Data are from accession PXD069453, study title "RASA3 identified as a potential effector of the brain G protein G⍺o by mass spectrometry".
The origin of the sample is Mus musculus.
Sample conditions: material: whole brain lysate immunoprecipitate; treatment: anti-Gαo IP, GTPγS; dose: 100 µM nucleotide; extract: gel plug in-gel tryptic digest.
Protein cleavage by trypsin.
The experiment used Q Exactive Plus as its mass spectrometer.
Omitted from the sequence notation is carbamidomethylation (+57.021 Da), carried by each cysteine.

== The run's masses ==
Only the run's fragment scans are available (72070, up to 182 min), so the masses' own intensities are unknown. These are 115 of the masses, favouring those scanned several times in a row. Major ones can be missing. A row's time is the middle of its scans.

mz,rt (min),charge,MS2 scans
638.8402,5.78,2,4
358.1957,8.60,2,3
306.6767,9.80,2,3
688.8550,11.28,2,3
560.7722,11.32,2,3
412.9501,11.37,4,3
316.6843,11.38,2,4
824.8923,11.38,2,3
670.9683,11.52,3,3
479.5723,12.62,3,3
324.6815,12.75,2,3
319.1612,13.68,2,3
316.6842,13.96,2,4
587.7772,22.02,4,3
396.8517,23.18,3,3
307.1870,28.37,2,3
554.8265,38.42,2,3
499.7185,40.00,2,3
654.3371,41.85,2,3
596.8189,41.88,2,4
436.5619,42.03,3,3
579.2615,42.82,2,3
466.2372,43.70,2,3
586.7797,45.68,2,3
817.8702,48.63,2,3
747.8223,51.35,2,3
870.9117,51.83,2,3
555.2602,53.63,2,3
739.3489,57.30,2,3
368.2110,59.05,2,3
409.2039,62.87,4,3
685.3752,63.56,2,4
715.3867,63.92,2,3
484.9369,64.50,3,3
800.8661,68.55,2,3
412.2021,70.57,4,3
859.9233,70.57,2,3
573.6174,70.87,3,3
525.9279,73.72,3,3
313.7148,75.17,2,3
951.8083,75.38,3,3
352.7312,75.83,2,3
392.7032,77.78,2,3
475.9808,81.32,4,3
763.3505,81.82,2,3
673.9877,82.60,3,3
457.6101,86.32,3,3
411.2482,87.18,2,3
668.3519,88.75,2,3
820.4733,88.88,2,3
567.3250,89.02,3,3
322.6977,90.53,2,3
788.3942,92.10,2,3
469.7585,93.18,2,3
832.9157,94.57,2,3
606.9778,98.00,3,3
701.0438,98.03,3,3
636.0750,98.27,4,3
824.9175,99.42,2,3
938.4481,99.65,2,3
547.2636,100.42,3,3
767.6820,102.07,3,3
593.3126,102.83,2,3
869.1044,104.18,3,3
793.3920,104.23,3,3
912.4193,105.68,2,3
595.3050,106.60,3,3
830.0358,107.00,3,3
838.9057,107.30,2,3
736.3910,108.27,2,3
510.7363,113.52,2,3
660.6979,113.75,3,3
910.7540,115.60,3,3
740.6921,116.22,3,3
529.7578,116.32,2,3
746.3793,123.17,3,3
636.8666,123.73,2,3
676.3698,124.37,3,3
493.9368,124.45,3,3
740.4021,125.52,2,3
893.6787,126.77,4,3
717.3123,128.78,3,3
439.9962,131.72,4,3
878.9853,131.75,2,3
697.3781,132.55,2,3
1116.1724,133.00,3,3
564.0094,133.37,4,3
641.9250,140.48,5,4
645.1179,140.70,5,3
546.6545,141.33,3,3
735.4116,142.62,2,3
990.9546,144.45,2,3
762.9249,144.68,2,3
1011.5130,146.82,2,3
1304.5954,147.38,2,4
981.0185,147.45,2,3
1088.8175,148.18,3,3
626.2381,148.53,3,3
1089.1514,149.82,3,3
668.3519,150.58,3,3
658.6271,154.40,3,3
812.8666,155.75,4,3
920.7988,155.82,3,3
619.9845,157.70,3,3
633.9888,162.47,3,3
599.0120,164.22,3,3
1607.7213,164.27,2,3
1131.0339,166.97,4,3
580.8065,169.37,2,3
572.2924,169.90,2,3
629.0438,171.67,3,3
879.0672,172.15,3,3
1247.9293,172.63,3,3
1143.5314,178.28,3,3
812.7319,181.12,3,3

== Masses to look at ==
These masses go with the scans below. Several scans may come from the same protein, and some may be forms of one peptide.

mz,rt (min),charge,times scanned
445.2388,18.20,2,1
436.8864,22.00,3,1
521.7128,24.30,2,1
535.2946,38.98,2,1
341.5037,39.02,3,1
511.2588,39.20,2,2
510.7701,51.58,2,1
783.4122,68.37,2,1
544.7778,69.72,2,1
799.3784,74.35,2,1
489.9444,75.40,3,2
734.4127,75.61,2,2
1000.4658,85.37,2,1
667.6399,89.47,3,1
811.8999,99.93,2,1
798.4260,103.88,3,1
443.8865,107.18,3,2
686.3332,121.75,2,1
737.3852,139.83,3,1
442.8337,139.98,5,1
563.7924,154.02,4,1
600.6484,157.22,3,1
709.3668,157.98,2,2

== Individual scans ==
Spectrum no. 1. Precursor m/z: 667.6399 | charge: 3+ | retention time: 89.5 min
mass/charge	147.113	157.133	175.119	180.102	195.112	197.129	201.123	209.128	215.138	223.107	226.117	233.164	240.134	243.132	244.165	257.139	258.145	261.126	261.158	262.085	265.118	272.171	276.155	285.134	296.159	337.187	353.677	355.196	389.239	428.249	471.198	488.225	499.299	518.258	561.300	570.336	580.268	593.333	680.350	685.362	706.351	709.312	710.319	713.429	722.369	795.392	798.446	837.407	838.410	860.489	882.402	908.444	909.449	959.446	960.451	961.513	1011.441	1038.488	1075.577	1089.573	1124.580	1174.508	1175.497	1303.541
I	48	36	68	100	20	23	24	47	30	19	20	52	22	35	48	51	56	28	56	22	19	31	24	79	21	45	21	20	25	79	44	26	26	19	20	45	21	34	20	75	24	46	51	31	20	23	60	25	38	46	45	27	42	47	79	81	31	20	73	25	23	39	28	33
Peptide: HFADKVEYQ[Deamidated]CEGFLEK, almost certain, 99%
From: Unconventional myosin-Va (Myo5a, Q99104)
Annotation:
* 147.113 = y1
* 257.139 = a2
* 258.145 = y2-H2O
* 276.155 = y2
* 285.134 = b2
* 389.239 = y3
* 471.198 = b4
* 593.333 = y5
* 680.350 = b6-H2O
* 722.369 = y6
* 882.402 = y7
* 1011.441 = y8
* 1174.508 = y9
* 1303.541 = y10

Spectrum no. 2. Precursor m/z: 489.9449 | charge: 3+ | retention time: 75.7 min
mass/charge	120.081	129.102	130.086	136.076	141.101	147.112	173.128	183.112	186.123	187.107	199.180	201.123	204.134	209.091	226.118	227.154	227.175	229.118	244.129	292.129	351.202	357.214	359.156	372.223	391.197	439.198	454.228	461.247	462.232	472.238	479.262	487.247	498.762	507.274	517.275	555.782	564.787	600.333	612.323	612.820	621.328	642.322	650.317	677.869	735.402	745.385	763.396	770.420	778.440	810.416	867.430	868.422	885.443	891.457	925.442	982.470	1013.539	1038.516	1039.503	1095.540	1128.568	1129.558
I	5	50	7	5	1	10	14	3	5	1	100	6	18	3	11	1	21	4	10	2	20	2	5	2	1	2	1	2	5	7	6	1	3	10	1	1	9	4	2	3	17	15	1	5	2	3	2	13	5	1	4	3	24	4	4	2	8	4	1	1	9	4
Peptide: LILDKDKYQFGK, almost certain, 99%
From: Unconventional myosin-Va (Myo5a, Q99104)
Annotation:
* 120.081 = imm(F)
* 129.102 = y1-H2O
* 130.086 = y1-NH3
* 136.076 = imm(Y)
* 147.112 = y1
* 186.123 = y2-H2O
* 187.107 = y2-NH3
* 199.180 = a2
* 201.123 = internal LD-CO
* 204.134 = y2
* 227.175 = b2
* 229.118 = internal LD
* 244.129 = internal DK
* 292.129 = internal YQ
* 351.202 = y3
* 357.214 = internal LDK
* 359.156 = internal DKD
* 372.223 = internal KDK
* 439.198 = internal YQF
* 461.247 = y4-H2O
* 462.232 = y4-NH3
* 472.238 = internal LDKD
* 479.262 = y4
* 487.247 = internal DKDK
* 498.762 = y8-NH3(2+)
* 507.274 = y8(2+)
* 555.782 = y9-H2O(2+)
* 564.787 = y9(2+)
* 612.323 = y10-H2O(2+)
* 612.820 = y10-NH3(2+)
* 621.328 = y10(2+)
* 642.322 = y5
* 677.869 = y11(2+)
* 770.420 = y6
* 867.430 = y7-H2O
* 868.422 = y7-NH3
* 885.443 = y7
* 1013.539 = y8
* 1128.568 = y9

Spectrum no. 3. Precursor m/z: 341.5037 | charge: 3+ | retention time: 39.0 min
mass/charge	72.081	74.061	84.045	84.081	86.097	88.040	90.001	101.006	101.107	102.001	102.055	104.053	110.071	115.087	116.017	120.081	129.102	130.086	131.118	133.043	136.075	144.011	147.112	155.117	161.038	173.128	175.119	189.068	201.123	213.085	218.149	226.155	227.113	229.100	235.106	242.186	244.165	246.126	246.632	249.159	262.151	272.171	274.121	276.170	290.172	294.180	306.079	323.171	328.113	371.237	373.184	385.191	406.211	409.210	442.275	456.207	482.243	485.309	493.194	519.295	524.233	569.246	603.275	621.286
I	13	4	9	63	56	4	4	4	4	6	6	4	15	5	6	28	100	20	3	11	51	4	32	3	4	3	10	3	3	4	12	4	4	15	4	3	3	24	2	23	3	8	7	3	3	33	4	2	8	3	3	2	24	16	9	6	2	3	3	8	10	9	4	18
Peptide: CIKPN[Deamidated]DFK, almost certain, 99%
From: Unconventional myosin-Va (Myo5a, Q99104)
Annotation:
* 74.061 = y1(2+)
* 84.081 = imm(K-NH3)
* 86.097 = imm(L/I)
* 88.040 = imm(D)
* 101.107 = imm(K)
* 120.081 = imm(F)
* 129.102 = y1-H2O
* 130.086 = y1-NH3
* 133.043 = a1
* 147.112 = y1
* 246.126 = a2
* 274.121 = b2
* 276.170 = y2-H2O
* 294.180 = y2
* 328.113 = internal PN[Deamidated]D
* 385.191 = b3-NH3
* 409.210 = y3
* 456.207 = internal KPN[Deamidated]D
* 482.243 = b4-NH3
* 524.233 = y4
* 603.275 = y5-H2O
* 621.286 = y5

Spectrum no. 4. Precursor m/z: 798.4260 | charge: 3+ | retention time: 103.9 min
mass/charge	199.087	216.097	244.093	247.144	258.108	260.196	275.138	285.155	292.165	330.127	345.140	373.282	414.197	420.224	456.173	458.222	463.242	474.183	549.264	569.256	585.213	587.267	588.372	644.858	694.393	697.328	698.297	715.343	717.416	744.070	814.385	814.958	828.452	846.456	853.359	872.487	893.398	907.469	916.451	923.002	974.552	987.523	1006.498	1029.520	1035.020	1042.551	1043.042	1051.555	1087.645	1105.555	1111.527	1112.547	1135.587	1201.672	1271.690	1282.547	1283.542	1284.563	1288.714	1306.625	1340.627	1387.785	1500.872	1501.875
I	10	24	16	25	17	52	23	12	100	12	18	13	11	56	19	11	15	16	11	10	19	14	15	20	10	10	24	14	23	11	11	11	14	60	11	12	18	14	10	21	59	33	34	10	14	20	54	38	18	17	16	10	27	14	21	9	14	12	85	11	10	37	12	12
Peptide: YKQETDQLVSNLKEENTLLK, almost certain, 99%
From: Unconventional myosin-Va (Myo5a, Q99104)
Annotation:
* 216.097 = internal NT
* 244.093 = internal DQ
* 258.108 = internal QE
* 260.196 = y2
* 275.138 = b4(2+)
* 292.165 = b2
* 345.140 = internal TDQ
* 373.282 = y3
* 420.224 = b3
* 458.222 = internal TDQL
* 474.183 = internal QETD
* 549.264 = b4
* 588.372 = y5
* 644.858 = y11(2+)
* 694.393 = y12(2+)
* 717.416 = y6
* 744.070 = y19(3+)
* 814.958 = y14(2+)
* 828.452 = y7-H2O
* 846.456 = y7
* 872.487 = y15(2+)
* 893.398 = b7
* 923.002 = y16(2+)
* 974.552 = y8
* 987.523 = y17(2+)
* 1006.498 = b8
* 1042.551 = y18-H2O(2+)
* 1043.042 = y18-NH3(2+)
* 1051.555 = y18(2+)
* 1087.645 = y9
* 1105.555 = b9
* 1201.672 = y10
* 1271.690 = y11-NH3
* 1288.714 = y11
* 1306.625 = b11
* 1387.785 = y12
* 1500.872 = y13
* 1501.875 = y13+i

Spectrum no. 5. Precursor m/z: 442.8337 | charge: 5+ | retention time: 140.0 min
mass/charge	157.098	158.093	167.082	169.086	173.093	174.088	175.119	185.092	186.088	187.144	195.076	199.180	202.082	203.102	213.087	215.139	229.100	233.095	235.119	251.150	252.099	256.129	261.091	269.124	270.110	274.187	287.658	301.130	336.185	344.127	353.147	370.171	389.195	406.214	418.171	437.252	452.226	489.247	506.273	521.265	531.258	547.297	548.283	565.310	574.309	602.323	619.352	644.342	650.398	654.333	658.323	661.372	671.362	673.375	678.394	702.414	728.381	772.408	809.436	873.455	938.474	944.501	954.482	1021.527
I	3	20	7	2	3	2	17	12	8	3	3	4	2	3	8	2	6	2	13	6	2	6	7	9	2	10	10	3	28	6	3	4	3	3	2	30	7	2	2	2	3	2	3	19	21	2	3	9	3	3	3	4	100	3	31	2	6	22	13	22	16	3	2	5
Peptide: NSLHLLMETLNATTPHYVR, almost certain, 99%
From: Unconventional myosin-Va (Myo5a, Q99104)
Annotation:
* 158.093 = y1-NH3
* 173.093 = internal AT
* 174.088 = a2
* 175.119 = y1
* 185.092 = internal TT-H2O
* 186.088 = internal NA
* 187.144 = internal TL-CO
* 202.082 = b2
* 203.102 = internal TT
* 215.139 = internal TL
* 233.095 = internal ME-CO
* 235.119 = internal PH
* 251.150 = internal LH
* 261.091 = internal ME
* 274.187 = y2
* 287.658 = y4(2+)
* 301.130 = internal HY
* 336.185 = y5(2+)
* 437.252 = y3
* 452.226 = b4
* 521.265 = y9-NH3(2+)
* 547.297 = b5-H2O
* 548.283 = b5-NH3
* 565.310 = b5
* 574.309 = y4
* 650.398 = a6
* 654.333 = y5-NH3
* 661.372 = b6-NH3
* 671.362 = y5
* 678.394 = b6
* 772.408 = y6
* 809.436 = b7
* 873.455 = y7
* 938.474 = b8
* 944.501 = y8

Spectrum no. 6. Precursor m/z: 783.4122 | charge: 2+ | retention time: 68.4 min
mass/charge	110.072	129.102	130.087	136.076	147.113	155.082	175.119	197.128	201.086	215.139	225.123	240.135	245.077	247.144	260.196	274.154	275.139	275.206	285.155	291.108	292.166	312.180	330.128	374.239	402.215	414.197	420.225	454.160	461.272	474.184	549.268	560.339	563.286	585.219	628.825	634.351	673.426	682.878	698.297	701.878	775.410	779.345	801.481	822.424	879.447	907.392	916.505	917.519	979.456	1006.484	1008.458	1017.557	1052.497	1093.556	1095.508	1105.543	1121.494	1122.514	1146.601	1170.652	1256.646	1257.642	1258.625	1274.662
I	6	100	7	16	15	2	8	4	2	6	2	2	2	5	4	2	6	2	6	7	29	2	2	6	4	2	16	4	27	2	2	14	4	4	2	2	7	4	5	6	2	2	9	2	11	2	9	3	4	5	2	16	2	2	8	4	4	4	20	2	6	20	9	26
Relative to scan 4, the neutral mass is about 827.45 Da lighter. Recurring here: that scan's b2, b3, b4, b8, b9 and y2. Shifted by that mass: that scan's y11 to 461.272 (y4 here), y12 to 560.339 (y5 here), y13 to 673.426 (y6 here).
Peptide: YKQETDQLVSNLK, almost certain, 99%
From: Unconventional myosin-Va (Myo5a, Q99104)
Annotation:
* 129.102 = y1-H2O
* 130.087 = y1-NH3
* 136.076 = imm(Y)
* 147.113 = y1
* 260.196 = y2
* 274.154 = b2-H2O
* 275.139 = b2-NH3
* 292.166 = b2
* 374.239 = y3
* 402.215 = b3-H2O
* 420.225 = b3
* 461.272 = y4
* 474.184 = internal QETD
* 549.268 = b4
* 560.339 = y5
* 628.825 = y11-H2O(2+)
* 673.426 = y6
* 701.878 = y12(2+)
* 801.481 = y7
* 916.505 = y8
* 1006.484 = b8
* 1017.557 = y9
* 1105.543 = b9
* 1146.601 = y10
* 1256.646 = y11-H2O
* 1257.642 = y11-NH3
* 1274.662 = y11

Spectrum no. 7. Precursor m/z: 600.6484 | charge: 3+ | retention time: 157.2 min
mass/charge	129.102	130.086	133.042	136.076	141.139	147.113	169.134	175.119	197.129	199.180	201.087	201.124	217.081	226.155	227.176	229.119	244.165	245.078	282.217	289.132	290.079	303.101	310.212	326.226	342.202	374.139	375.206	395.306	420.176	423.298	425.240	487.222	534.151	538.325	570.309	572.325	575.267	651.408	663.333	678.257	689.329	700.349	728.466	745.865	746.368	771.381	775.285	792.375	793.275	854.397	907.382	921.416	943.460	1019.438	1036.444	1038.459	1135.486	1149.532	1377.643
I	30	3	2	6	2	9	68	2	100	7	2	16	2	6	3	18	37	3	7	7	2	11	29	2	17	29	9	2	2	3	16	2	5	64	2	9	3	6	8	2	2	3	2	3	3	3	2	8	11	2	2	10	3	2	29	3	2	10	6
Peptide: [Delta:H(2)C(2)]-LGILDLLDEECKMPK, highly likely, 90%
From: Unconventional myosin-Va (Myo5a, Q99104)
Annotation:
* 129.102 = y1-H2O
* 130.086 = y1-NH3
* 133.042 = imm(C(cam))
* 147.113 = y1
* 169.134 = a2
* 197.129 = b2
* 199.180 = internal IL-CO
* 201.124 = internal LD-CO
* 217.081 = internal DE-CO
* 226.155 = y2-H2O
* 227.176 = internal IL
* 229.119 = internal LD
* 244.165 = y2
* 245.078 = internal DE
* 282.217 = a3
* 289.132 = internal CK
* 290.079 = internal EC
* 310.212 = b3
* 342.202 = internal ILD
* 375.206 = y3
* 420.176 = internal CKM
* 423.298 = b4
* 534.151 = internal DEEC
* 538.325 = b5
* 575.267 = y9(2+)
* 651.408 = b6
* 663.333 = y5
* 689.329 = y11(2+)
* 745.865 = y12(2+)
* 746.368 = y12(2+)+i
* 792.375 = y6
* 921.416 = y7
* 1036.444 = y8
* 1149.532 = y9
* 1377.643 = y11

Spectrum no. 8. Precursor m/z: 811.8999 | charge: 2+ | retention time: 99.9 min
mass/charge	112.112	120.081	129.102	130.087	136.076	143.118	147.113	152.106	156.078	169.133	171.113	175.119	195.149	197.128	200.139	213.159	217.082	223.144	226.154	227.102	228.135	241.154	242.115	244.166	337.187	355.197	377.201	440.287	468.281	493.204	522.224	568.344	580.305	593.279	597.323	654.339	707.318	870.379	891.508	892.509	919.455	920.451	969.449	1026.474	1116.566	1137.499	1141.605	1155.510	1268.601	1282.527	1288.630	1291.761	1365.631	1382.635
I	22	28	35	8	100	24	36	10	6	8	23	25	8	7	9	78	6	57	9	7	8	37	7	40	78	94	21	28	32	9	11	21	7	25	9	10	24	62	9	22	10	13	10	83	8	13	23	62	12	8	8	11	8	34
Peptide: [Delta:H(2)C(2)]-LTNLEGVYNSETEK, highly likely, 85% / other, less likely, 15%
From: Unconventional myosin-Va (Myo5a, Q99104)
Annotation:
* 112.112 = a1
* 129.102 = y1-H2O
* 130.087 = y1-NH3
* 136.076 = imm(Y)
* 147.113 = y1
* 200.139 = internal NL-CO
* 213.159 = a2
* 217.082 = internal SE
* 223.144 = b2-H2O
* 228.135 = internal NL
* 241.154 = b2
* 337.187 = b3-H2O
* 355.197 = b3
* 377.201 = y3
* 440.287 = a4
* 468.281 = b4
* 580.305 = b5-NH3
* 593.279 = y5
* 597.323 = b5
* 654.339 = b6
* 707.318 = y6
* 870.379 = y7
* 969.449 = y8
* 1026.474 = y9
* 1137.499 = y10-H2O
* 1155.510 = y10
* 1268.601 = y11
* 1365.631 = y12-NH3
* 1382.635 = y12

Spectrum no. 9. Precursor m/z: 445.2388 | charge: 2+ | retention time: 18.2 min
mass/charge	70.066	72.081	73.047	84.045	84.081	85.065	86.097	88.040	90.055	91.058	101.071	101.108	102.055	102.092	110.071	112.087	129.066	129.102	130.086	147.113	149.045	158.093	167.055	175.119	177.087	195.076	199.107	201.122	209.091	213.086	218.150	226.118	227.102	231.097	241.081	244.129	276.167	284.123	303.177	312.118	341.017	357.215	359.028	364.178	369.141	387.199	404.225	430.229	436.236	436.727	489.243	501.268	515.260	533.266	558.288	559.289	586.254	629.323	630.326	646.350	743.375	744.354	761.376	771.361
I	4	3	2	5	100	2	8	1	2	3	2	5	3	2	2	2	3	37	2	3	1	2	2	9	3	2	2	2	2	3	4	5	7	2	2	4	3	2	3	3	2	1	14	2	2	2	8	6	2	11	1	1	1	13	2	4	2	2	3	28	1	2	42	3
Peptide: KDLEQTR, almost certain, 99%
From: Unconventional myosin-Va (Myo5a, Q99104)
Annotation:
* 84.045 = imm(E-H2O)
* 84.081 = imm(K-NH3)
* 86.097 = imm(L/I)
* 88.040 = imm(D)
* 101.071 = imm(Q)
* 101.108 = a1
* 102.055 = imm(E)
* 112.087 = imm(R-NH3)
* 158.093 = y1-NH3
* 175.119 = y1
* 226.118 = b2-H2O
* 227.102 = b2-NH3
* 244.129 = b2
* 276.167 = y2
* 357.215 = b3
* 387.199 = y3-NH3
* 404.225 = y3
* 436.236 = parent-H2O(2+)
* 436.727 = parent-NH3(2+)
* 515.260 = y4-H2O
* 533.266 = y4
* 629.323 = y5-NH3
* 646.350 = y5
* 743.375 = y6-H2O
* 744.354 = y6-NH3
* 761.376 = y6

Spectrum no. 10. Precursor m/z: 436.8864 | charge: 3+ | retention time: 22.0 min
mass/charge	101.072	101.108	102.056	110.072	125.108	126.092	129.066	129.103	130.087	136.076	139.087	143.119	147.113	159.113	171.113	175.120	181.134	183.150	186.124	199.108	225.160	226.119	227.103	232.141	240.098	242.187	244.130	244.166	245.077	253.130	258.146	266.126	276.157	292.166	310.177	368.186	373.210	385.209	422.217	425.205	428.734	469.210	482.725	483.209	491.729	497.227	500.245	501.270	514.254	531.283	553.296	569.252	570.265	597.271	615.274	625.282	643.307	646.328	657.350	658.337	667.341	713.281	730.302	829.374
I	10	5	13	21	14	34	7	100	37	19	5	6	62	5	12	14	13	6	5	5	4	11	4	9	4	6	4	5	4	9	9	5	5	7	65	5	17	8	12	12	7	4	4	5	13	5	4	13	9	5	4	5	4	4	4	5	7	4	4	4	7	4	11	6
Peptide: [Acetyl]-KVDEQNKDYK, highly likely, 90%
From: Unconventional myosin-Va (Myo5a, Q99104)
Annotation:
* 101.072 = imm(Q)
* 101.108 = imm(K)
* 102.056 = imm(E)
* 129.103 = y1-H2O
* 130.087 = y1-NH3
* 136.076 = imm(Y)
* 143.119 = a1
* 147.113 = y1
* 171.113 = b1
* 242.187 = a2
* 292.166 = y2-H2O
* 310.177 = y2
* 368.186 = b3-NH3
* 385.209 = b3
* 425.205 = y3
* 491.729 = b8-NH3(2+)
* 497.227 = b4-NH3
* 500.245 = b8(2+)
* 514.254 = b4
* 553.296 = y4
* 625.282 = b5-NH3
* 667.341 = y5

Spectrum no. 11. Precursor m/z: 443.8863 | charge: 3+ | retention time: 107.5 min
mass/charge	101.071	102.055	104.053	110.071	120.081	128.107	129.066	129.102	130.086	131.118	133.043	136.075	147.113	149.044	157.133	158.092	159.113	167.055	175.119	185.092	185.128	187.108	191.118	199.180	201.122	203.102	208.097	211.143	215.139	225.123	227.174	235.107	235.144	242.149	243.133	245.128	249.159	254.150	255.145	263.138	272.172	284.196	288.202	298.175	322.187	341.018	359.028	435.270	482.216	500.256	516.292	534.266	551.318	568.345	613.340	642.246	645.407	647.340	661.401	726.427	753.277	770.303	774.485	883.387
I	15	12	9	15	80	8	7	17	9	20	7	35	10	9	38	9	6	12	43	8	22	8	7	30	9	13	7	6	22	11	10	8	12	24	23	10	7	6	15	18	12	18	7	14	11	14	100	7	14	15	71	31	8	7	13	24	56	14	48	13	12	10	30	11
Peptide: AIVYLQCCFR, almost certain, 99%
From: Unconventional myosin-Va (Myo5a, Q99104)
Annotation:
* 101.071 = imm(Q)
* 120.081 = imm(F)
* 133.043 = imm(C(cam))
* 136.075 = imm(Y)
* 157.133 = a2
* 158.092 = y1-NH3
* 175.119 = y1
* 185.128 = b2
* 284.196 = b3
* 322.187 = y2
* 482.216 = y3
* 642.246 = y4
* 753.277 = y5-NH3
* 770.303 = y5
* 883.387 = y6

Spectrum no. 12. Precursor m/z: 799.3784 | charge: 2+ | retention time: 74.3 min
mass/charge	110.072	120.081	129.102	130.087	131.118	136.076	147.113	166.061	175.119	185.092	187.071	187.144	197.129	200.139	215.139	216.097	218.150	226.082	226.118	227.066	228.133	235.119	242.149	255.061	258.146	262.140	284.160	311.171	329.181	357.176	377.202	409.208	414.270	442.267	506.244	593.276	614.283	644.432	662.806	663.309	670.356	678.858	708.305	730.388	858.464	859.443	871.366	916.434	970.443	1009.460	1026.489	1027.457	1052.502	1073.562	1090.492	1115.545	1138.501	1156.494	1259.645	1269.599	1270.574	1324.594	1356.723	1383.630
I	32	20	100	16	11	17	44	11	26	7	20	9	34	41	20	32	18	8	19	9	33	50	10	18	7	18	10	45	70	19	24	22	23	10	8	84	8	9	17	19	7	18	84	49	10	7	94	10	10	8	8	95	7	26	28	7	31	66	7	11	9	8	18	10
Against scan 8, the neutral mass is about 25.04 Da lighter. Shared peaks include that scan's y1, y3 and y5.
Peptide: LTNLEGVYN[Deamidated]SETEK, almost certain, 99%
From: Unconventional myosin-Va (Myo5a, Q99104)
Annotation:
* 129.102 = y1-H2O
* 130.087 = y1-NH3
* 136.076 = imm(Y)
* 147.113 = y1
* 187.071 = internal EG
* 187.144 = a2
* 197.129 = b2-H2O
* 200.139 = internal NL-CO
* 215.139 = b2
* 216.097 = internal TN
* 228.133 = internal NL
* 258.146 = y2-H2O
* 311.171 = b3-H2O
* 329.181 = b3
* 357.176 = internal NLE
* 377.202 = y3
* 414.270 = a4
* 442.267 = b4
* 506.244 = y4
* 593.276 = y5
* 708.305 = y6
* 871.366 = y7
* 970.443 = y8
* 1027.457 = y9
* 1138.501 = y10-H2O
* 1156.494 = y10
* 1383.630 = y12

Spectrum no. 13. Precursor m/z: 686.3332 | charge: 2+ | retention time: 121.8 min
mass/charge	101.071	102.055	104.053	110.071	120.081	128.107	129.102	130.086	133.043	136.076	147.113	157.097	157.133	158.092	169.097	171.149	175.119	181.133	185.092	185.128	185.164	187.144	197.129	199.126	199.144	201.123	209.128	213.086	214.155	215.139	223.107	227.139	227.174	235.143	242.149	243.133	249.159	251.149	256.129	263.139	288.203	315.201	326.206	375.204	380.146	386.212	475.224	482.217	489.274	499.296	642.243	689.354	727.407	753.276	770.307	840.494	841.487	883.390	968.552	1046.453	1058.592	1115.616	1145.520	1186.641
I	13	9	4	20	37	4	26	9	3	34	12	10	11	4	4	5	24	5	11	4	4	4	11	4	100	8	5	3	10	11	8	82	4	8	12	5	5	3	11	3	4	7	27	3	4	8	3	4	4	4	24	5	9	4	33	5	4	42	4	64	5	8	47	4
Compared with scan 11, the neutral mass is about 42.01 Da heavier. The peaks in common include scan 11's y1, y3, y4, y5 and y6. Shifted by that mass: scan 11's b2 to 227.139, b3 to 326.206.
Peptide: [Acetyl]-AIVYLQCCFR, more likely than not, 70% / other, less likely, 30%
From: Unconventional myosin-Va (Myo5a, Q99104), if the peptide is right
Annotation:
* 101.071 = imm(Q)
* 120.081 = imm(F)
* 133.043 = imm(C(cam))
* 136.076 = imm(Y)
* 158.092 = y1-NH3
* 175.119 = y1
* 199.144 = a2
* 209.128 = b2-H2O
* 214.155 = internal LQ-CO
* 227.139 = b2
* 235.143 = internal VY-CO
* 242.149 = internal LQ
* 263.139 = internal VY
* 326.206 = b3
* 482.217 = y3
* 489.274 = b4
* 642.243 = y4
* 753.276 = y5-NH3
* 770.307 = y5
* 883.390 = y6
* 1046.453 = y7
* 1145.520 = y8

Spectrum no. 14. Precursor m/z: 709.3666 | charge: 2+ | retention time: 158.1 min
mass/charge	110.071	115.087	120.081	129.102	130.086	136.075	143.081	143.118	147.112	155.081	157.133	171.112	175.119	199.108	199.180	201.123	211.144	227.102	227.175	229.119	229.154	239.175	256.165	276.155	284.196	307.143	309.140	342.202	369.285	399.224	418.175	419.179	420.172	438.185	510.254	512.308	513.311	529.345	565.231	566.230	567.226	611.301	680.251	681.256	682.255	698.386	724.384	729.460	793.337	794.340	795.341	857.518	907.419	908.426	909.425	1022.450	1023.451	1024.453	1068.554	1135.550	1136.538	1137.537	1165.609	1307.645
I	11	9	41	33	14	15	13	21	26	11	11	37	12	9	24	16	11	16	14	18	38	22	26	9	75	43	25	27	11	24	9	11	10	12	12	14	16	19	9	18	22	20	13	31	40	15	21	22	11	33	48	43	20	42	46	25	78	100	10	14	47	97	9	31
Peptide: LGILDLLDEECK, almost certain, 99%
From: Unconventional myosin-Va (Myo5a, Q99104) (or a close relative)
Annotation:
* 129.102 = y1-H2O
* 130.086 = y1-NH3
* 143.118 = a2
* 147.112 = y1
* 171.112 = b2
* 284.196 = b3
* 307.143 = y2
* 418.175 = y3-H2O
* 512.308 = b5
* 565.231 = y4
* 680.251 = y5
* 793.337 = y6

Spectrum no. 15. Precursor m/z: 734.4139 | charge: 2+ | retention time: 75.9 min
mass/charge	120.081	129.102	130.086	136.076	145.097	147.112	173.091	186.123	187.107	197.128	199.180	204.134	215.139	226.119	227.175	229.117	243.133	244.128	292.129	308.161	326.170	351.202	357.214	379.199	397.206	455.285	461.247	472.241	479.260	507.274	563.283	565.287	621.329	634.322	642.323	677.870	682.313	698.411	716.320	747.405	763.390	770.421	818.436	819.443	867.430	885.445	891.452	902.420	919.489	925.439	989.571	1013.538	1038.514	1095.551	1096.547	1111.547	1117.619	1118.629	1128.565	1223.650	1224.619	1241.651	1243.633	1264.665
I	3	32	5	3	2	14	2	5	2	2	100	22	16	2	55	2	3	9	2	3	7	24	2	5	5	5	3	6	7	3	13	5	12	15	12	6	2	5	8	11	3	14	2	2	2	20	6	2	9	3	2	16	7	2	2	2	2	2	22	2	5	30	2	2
The same neutral mass as scan 2, at another charge and at about the same time. Recurring here: scan 2's y5, y6, y7, y8, y8(2+), y9, y10(2+) and y11(2+).
Peptide: LILDKDKYQFGK, almost certain, 99%
From: Unconventional myosin-Va (Myo5a, Q99104)
Annotation:
* 120.081 = imm(F)
* 129.102 = y1-H2O
* 130.086 = y1-NH3
* 136.076 = imm(Y)
* 147.112 = y1
* 186.123 = y2-H2O
* 187.107 = y2-NH3
* 199.180 = a2
* 204.134 = y2
* 227.175 = b2
* 229.117 = internal LD
* 244.128 = internal DK
* 292.129 = internal YQ
* 351.202 = y3
* 357.214 = internal LDK
* 455.285 = b4
* 461.247 = y4-H2O
* 472.241 = internal LDKD
* 479.260 = y4
* 507.274 = y8(2+)
* 621.329 = y10(2+)
* 642.323 = y5
* 677.870 = y11(2+)
* 698.411 = b6
* 770.421 = y6
* 867.430 = y7-H2O
* 885.445 = y7
* 989.571 = b8
* 1013.538 = y8
* 1111.547 = y9-NH3
* 1117.619 = b9
* 1118.629 = b9+i
* 1128.565 = y9
* 1223.650 = y10-H2O
* 1224.619 = y10-NH3
* 1241.651 = y10

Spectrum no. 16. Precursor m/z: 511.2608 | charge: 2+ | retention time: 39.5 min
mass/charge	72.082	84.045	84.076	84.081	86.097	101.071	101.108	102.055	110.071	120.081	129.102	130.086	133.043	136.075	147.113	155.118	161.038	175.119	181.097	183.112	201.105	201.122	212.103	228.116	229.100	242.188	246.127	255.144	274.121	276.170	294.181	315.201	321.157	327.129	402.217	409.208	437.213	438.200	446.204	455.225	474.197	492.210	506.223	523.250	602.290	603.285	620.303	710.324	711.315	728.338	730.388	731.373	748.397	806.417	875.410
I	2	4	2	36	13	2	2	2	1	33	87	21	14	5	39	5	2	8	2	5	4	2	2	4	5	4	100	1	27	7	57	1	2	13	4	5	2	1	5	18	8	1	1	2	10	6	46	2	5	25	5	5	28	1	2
Compared with scan 3, this peptide measures about 0.98 Da lighter. Shared peaks include that scan's b2, y1, y2 and y3. Moved by the same mass: that scan's y4 to 523.250, y5 to 620.303.
Peptide: CIKPNDFK, almost certain, 99%
From: Unconventional myosin-Va (Myo5a, Q99104)
Annotation:
* 84.081 = imm(K-NH3)
* 86.097 = imm(L/I)
* 101.108 = imm(K)
* 120.081 = imm(F)
* 129.102 = y1-H2O
* 130.086 = y1-NH3
* 133.043 = a1
* 147.113 = y1
* 212.103 = internal PN
* 242.188 = internal IK
* 246.127 = a2
* 274.121 = b2
* 276.170 = y2-H2O
* 294.181 = y2
* 327.129 = internal PND
* 402.217 = b3
* 409.208 = y3
* 455.225 = internal KPND
* 474.197 = internal PNDF
* 506.223 = y4-NH3
* 523.250 = y4
* 602.290 = y5-H2O
* 620.303 = y5
* 710.324 = b6-H2O
* 711.315 = b6-NH3
* 728.338 = b6
* 730.388 = y6-H2O
* 731.373 = y6-NH3
* 748.397 = y6
* 875.410 = b7

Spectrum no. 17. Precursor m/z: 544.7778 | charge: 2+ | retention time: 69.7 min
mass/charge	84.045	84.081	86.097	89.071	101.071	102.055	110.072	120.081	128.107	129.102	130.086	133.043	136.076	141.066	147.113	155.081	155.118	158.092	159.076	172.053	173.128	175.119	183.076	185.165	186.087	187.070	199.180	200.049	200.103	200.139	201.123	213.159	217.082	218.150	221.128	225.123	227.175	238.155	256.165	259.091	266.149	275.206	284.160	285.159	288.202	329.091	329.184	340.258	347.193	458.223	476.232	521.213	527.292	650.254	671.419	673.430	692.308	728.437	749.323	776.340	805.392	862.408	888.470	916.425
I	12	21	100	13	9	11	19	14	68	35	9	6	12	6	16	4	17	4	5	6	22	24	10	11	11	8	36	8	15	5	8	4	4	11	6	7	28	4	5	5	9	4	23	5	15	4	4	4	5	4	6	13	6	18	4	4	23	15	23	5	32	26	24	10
Peptide: [Acetyl]-LQLSEEEAK, highly likely, 90%
From: Unconventional myosin-Va (Myo5a, Q99104)
Annotation:
* 84.045 = imm(E-H2O)
* 84.081 = imm(K-NH3)
* 86.097 = imm(L/I)
* 101.071 = imm(Q)
* 102.055 = imm(E)
* 128.107 = a1
* 129.102 = y1-H2O
* 130.086 = y1-NH3
* 147.113 = y1
* 200.139 = y2-H2O
* 201.123 = y2-NH3
* 218.150 = y2
* 256.165 = a2
* 266.149 = b2-H2O
* 284.160 = b2
* 329.184 = y3-H2O
* 347.193 = y3
* 458.223 = y4-H2O
* 476.232 = y4
* 692.308 = y6
* 805.392 = y7
* 916.425 = y8-NH3

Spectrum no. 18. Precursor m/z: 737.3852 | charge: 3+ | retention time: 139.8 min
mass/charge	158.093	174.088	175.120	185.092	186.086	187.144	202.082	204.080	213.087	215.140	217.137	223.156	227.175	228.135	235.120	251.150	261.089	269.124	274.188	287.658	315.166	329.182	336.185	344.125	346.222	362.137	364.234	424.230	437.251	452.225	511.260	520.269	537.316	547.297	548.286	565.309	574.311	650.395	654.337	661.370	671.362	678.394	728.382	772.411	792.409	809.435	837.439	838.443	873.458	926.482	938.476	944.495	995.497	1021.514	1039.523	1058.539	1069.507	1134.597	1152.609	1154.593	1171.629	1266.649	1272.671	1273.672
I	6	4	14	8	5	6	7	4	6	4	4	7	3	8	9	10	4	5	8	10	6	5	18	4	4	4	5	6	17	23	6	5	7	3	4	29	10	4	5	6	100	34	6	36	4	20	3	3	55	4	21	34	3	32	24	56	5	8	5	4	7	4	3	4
The same neutral mass as scan 5, at another charge and at about the same time. The peaks in common include that scan's y3, y4, y4(2+), y5, y5(2+), y6, y7 and y8.
Peptide: NSLHLLMETLNATTPHYVR, almost certain, 99%
From: Unconventional myosin-Va (Myo5a, Q99104)
Annotation:
* 158.093 = y1-NH3
* 174.088 = a2
* 175.120 = y1
* 186.086 = internal NA
* 187.144 = internal TL-CO
* 202.082 = b2
* 215.140 = internal TL
* 223.156 = internal LH-CO
* 227.175 = internal LL
* 228.135 = internal LN
* 235.120 = internal PH
* 251.150 = internal LH
* 261.089 = internal ME
* 274.188 = y2
* 287.658 = y4(2+)
* 315.166 = b3
* 329.182 = internal TLN
* 336.185 = y5(2+)
* 344.125 = internal MET-H2O
* 362.137 = internal MET
* 364.234 = internal LHL
* 424.230 = a4
* 437.251 = y3
* 452.225 = b4
* 511.260 = b9-H2O(2+)
* 520.269 = b9(2+)
* 537.316 = a5
* 547.297 = b5-H2O
* 548.286 = b5-NH3
* 565.309 = b5
* 574.311 = y4
* 650.395 = a6
* 654.337 = y5-NH3
* 661.370 = b6-NH3
* 671.362 = y5
* 678.394 = b6
* 772.411 = y6
* 792.409 = b7-NH3
* 809.435 = b7
* 873.458 = y7
* 926.482 = y8-H2O
* 938.476 = b8
* 944.495 = y8
* 1021.514 = b9-H2O
* 1039.523 = b9
* 1058.539 = y9
* 1134.597 = b10-H2O
* 1152.609 = b10
* 1154.593 = y10-NH3
* 1171.629 = y10
* 1266.649 = b11
* 1272.671 = y11
* 1273.672 = y11+i

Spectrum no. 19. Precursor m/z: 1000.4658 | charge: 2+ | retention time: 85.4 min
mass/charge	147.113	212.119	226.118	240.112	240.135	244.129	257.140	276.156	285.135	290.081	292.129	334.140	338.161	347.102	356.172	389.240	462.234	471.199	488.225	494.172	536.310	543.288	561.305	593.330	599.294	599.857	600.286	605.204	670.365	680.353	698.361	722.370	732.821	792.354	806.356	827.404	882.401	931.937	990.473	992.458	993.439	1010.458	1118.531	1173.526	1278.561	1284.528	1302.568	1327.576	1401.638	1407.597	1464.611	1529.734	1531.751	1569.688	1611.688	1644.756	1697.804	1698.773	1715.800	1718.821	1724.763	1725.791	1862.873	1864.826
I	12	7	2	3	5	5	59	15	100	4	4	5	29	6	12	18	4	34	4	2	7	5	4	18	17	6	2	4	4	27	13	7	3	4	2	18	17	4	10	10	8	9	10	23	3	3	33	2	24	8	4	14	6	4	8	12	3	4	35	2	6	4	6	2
Compared with scan 1, this peptide measures about 0.98 Da lighter. Recurring here: scan 1's b2, b4, y1, y2, y3, y5, y6 and y7. Moved by the same mass: that scan's y8 to 1010.458, y9 to 1173.526, y10 to 1302.568.
Peptide: HFADKVEYQCEGFLEK, almost certain, 99%
From: Unconventional myosin-Va (Myo5a, Q99104)
Annotation:
* 147.113 = y1
* 244.129 = internal DK
* 257.140 = a2
* 276.156 = y2
* 285.135 = b2
* 290.081 = internal CE
* 292.129 = internal YQ
* 334.140 = internal FAD
* 338.161 = b3-H2O
* 347.102 = internal CEG
* 356.172 = b3
* 389.240 = y3
* 462.234 = internal FADK
* 471.199 = b4
* 494.172 = internal CEGF
* 536.310 = y4
* 593.330 = y5
* 599.294 = b5
* 670.365 = a6
* 680.353 = b6-H2O
* 698.361 = b6
* 722.370 = y6
* 732.821 = b12(2+)
* 806.356 = b13(2+)
* 827.404 = b7
* 882.401 = y7
* 931.937 = y15(2+)
* 990.473 = b8
* 992.458 = y8-H2O
* 993.439 = y8-NH3
* 1010.458 = y8
* 1118.531 = b9
* 1173.526 = y9
* 1278.561 = b10
* 1302.568 = y10
* 1401.638 = y11
* 1407.597 = b11
* 1464.611 = b12
* 1529.734 = y12
* 1611.688 = b13
* 1644.756 = y13
* 1697.804 = y14-H2O
* 1698.773 = y14-NH3
* 1715.800 = y14
* 1724.763 = b14
* 1862.873 = y15

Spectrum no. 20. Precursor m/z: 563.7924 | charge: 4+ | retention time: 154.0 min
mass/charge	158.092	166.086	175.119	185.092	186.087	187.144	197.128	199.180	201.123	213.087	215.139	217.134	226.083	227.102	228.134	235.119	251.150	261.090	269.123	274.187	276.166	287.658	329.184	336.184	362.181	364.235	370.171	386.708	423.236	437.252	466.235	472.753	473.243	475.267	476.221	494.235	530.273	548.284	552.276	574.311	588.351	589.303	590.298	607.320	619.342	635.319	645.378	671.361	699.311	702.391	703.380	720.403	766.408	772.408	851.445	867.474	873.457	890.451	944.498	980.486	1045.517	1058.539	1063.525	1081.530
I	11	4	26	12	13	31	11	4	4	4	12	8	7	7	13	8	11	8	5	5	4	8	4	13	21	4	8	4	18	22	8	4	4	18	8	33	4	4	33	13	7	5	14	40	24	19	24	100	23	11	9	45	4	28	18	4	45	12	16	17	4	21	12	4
Relative to scan 18, this peptide measures about 42.01 Da heavier. The peaks in common include that scan's y4, y4(2+), y5, y5(2+), y6, y7, y8 and y9. Moved by the same mass: scan 18's b4 to 494.235, b5 to 607.320, b6 to 720.403, b7 to 851.445, b8 to 980.486.
Peptide: [Acetyl]-NSLHLLMETLNATTPHYVR, highly likely, 85% / other, less likely, 15%
From: Unconventional myosin-Va (Myo5a, Q99104)
Annotation:
* 158.092 = y1-NH3
* 175.119 = y1
* 186.087 = internal NA
* 187.144 = internal TL-CO
* 197.128 = internal TL-H2O
* 201.123 = internal SL
* 215.139 = internal TL
* 226.083 = b2-H2O
* 228.134 = internal LN
* 235.119 = internal PH
* 251.150 = internal LH
* 261.090 = internal ME
* 274.187 = y2
* 287.658 = y4(2+)
* 329.184 = a3
* 336.184 = y5(2+)
* 364.235 = internal LHL
* 386.708 = y6(2+)
* 437.252 = y3
* 472.753 = y8(2+)
* 476.221 = b4-H2O
* 494.235 = b4
* 574.311 = y4
* 589.303 = b5-H2O
* 590.298 = b5-NH3
* 607.320 = b5
* 671.361 = y5
* 702.391 = b6-H2O
* 703.380 = b6-NH3
* 720.403 = b6
* 772.408 = y6
* 851.445 = b7
* 873.457 = y7
* 944.498 = y8
* 980.486 = b8
* 1058.539 = y9
* 1063.525 = b9-H2O
* 1081.530 = b9

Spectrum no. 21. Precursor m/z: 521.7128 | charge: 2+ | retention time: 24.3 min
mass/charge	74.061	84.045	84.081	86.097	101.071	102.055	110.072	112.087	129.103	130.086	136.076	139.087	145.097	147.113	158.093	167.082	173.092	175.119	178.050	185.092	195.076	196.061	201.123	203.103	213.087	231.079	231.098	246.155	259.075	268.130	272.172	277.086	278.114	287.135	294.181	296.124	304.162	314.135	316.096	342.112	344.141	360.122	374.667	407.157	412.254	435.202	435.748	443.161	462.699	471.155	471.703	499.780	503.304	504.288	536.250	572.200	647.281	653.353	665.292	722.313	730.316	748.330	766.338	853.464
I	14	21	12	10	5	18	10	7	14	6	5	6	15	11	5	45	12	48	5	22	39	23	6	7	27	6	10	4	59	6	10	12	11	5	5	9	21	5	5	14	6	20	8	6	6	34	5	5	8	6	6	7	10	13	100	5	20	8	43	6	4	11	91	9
Peptide: EM[Oxidation]TETMER, almost certain, 99%
From: Unconventional myosin-Va (Myo5a, Q99104)
Annotation:
* 74.061 = imm(T)
* 84.045 = imm(E-H2O)
* 102.055 = a1
* 112.087 = imm(R-NH3)
* 158.093 = y1-NH3
* 175.119 = y1
* 203.103 = internal TE-CO
* 213.087 = b2-CH4SO
* 231.098 = internal TE
* 259.075 = b2-H2O
* 277.086 = b2
* 287.135 = y2-NH3
* 304.162 = y2
* 314.135 = b3-CH4SO
* 360.122 = b3-H2O
* 374.667 = y6-H2O(2+)
* 435.202 = y3
* 536.250 = y4
* 647.281 = y5-H2O
* 665.292 = y5
* 748.330 = y6-H2O
* 766.338 = y6

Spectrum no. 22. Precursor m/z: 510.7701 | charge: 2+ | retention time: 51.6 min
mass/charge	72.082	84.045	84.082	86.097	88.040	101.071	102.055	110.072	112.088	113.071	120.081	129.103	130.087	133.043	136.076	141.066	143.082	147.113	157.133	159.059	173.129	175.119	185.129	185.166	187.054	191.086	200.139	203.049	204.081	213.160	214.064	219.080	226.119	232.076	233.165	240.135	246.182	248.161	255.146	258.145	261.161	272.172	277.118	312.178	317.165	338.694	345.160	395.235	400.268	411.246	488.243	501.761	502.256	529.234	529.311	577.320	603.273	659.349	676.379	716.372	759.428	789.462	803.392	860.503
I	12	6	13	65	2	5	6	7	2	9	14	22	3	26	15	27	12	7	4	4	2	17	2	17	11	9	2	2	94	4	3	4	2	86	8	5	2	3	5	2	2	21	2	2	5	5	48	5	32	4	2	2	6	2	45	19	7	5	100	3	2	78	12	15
Peptide: CALFEKPR, almost certain, 99%
From: Unconventional myosin-Va (Myo5a, Q99104)
Annotation:
* 84.045 = imm(E-H2O)
* 84.082 = imm(K-NH3)
* 86.097 = imm(L/I)
* 102.055 = imm(E)
* 112.088 = imm(R-NH3)
* 120.081 = imm(F)
* 133.043 = a1
* 157.133 = internal AL-CO
* 175.119 = y1
* 185.129 = internal AL
* 204.081 = a2
* 214.064 = b2-H2O
* 232.076 = b2
* 233.165 = internal LF-CO
* 240.135 = internal EK-H2O
* 255.146 = y2-NH3
* 258.145 = internal EK
* 261.161 = internal LF
* 272.172 = y2
* 277.118 = internal FE
* 317.165 = a3
* 338.694 = y5(2+)
* 345.160 = b3
* 395.235 = y6(2+)
* 400.268 = y3
* 501.761 = parent-H2O(2+)
* 502.256 = parent-NH3(2+)
* 529.311 = y4
* 659.349 = y5-NH3
* 676.379 = y5
* 789.462 = y6
* 860.503 = y7

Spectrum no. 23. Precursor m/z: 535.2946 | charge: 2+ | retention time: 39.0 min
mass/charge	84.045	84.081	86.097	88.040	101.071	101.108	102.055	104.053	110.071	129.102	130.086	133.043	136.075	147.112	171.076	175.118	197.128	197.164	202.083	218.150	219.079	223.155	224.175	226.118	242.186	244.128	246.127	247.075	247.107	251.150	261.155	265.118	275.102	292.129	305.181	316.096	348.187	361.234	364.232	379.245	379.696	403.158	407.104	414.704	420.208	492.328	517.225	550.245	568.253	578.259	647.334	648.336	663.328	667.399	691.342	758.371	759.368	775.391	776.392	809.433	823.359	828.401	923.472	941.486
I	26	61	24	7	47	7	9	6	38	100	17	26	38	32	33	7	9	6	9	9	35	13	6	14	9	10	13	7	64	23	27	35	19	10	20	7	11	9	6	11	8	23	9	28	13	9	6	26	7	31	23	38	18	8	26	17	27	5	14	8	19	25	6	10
Peptide: KLHIGMENK, almost certain, 99%
From: Unconventional myosin-Va (Myo5a, Q99104)
Annotation:
* 84.045 = imm(E-H2O)
* 84.081 = imm(K-NH3)
* 86.097 = imm(L/I)
* 101.108 = a1
* 102.055 = imm(E)
* 104.053 = imm(M)
* 110.071 = imm(H)
* 129.102 = y1-H2O
* 130.086 = y1-NH3
* 147.112 = y1
* 224.175 = b2-H2O
* 242.186 = b2
* 244.128 = y2-NH3
* 261.155 = y2
* 361.234 = b3-H2O
* 364.232 = internal LHI
* 379.245 = b3
* 414.704 = y7(2+)
* 492.328 = b4
* 578.259 = y5
* 691.342 = y6
* 809.433 = b7
* 828.401 = y7
* 923.472 = b8
* 941.486 = y8

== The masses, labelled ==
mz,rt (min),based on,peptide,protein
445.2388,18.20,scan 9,KDLEQTR,Myo5a
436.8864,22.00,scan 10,[Acetyl]-KVDEQNKDYK,Myo5a
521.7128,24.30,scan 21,EM[Oxidation]TETMER,Myo5a
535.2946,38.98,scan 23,KLHIGMENK,Myo5a
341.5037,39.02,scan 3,CIKPN[Deamidated]DFK,Myo5a
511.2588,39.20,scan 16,CIKPNDFK,Myo5a
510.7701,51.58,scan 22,CALFEKPR,Myo5a
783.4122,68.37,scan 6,YKQETDQLVSNLK,Myo5a
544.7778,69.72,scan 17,[Acetyl]-LQLSEEEAK,Myo5a
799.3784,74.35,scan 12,LTNLEGVYN[Deamidated]SETEK,Myo5a
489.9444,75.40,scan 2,LILDKDKYQFGK,Myo5a
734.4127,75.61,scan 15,LILDKDKYQFGK,Myo5a
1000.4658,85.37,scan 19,HFADKVEYQCEGFLEK,Myo5a
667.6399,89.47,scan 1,HFADKVEYQ[Deamidated]CEGFLEK,Myo5a
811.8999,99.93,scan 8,[Delta:H(2)C(2)]-LTNLEGVYNSETEK,Myo5a
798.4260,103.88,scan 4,YKQETDQLVSNLKEENTLLK,Myo5a
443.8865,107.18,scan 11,AIVYLQCCFR,Myo5a
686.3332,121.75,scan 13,[Acetyl]-AIVYLQCCFR (uncertain),"Myo5a, if the peptide is right"
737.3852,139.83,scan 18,NSLHLLMETLNATTPHYVR,Myo5a
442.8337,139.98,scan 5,NSLHLLMETLNATTPHYVR,Myo5a
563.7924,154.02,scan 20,[Acetyl]-NSLHLLMETLNATTPHYVR,Myo5a
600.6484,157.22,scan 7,[Delta:H(2)C(2)]-LGILDLLDEECKMPK,Myo5a
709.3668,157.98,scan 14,LGILDLLDEECK,Myo5a (or a close relative)

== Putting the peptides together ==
- Scans 1, 2, 3, 4, 5, 6, 7, 8, 9, 10, 11, 12, 14, 15, 16, 17, 18, 19, 20, 21, 22 and 23: 16 peptides of Unconventional myosin-Va (Myo5a, Q99104). These scans cover residues 503-517, 535-542, 552-567, 641-667, 734-745, 888-897, 920-928, 935-944, 950-963, 971-979, 997-1003, 1016-1035 and 1051-1058 of its 1853 residues. 1 of the peptides could also come from a close relative. Scan 13 may belong here too.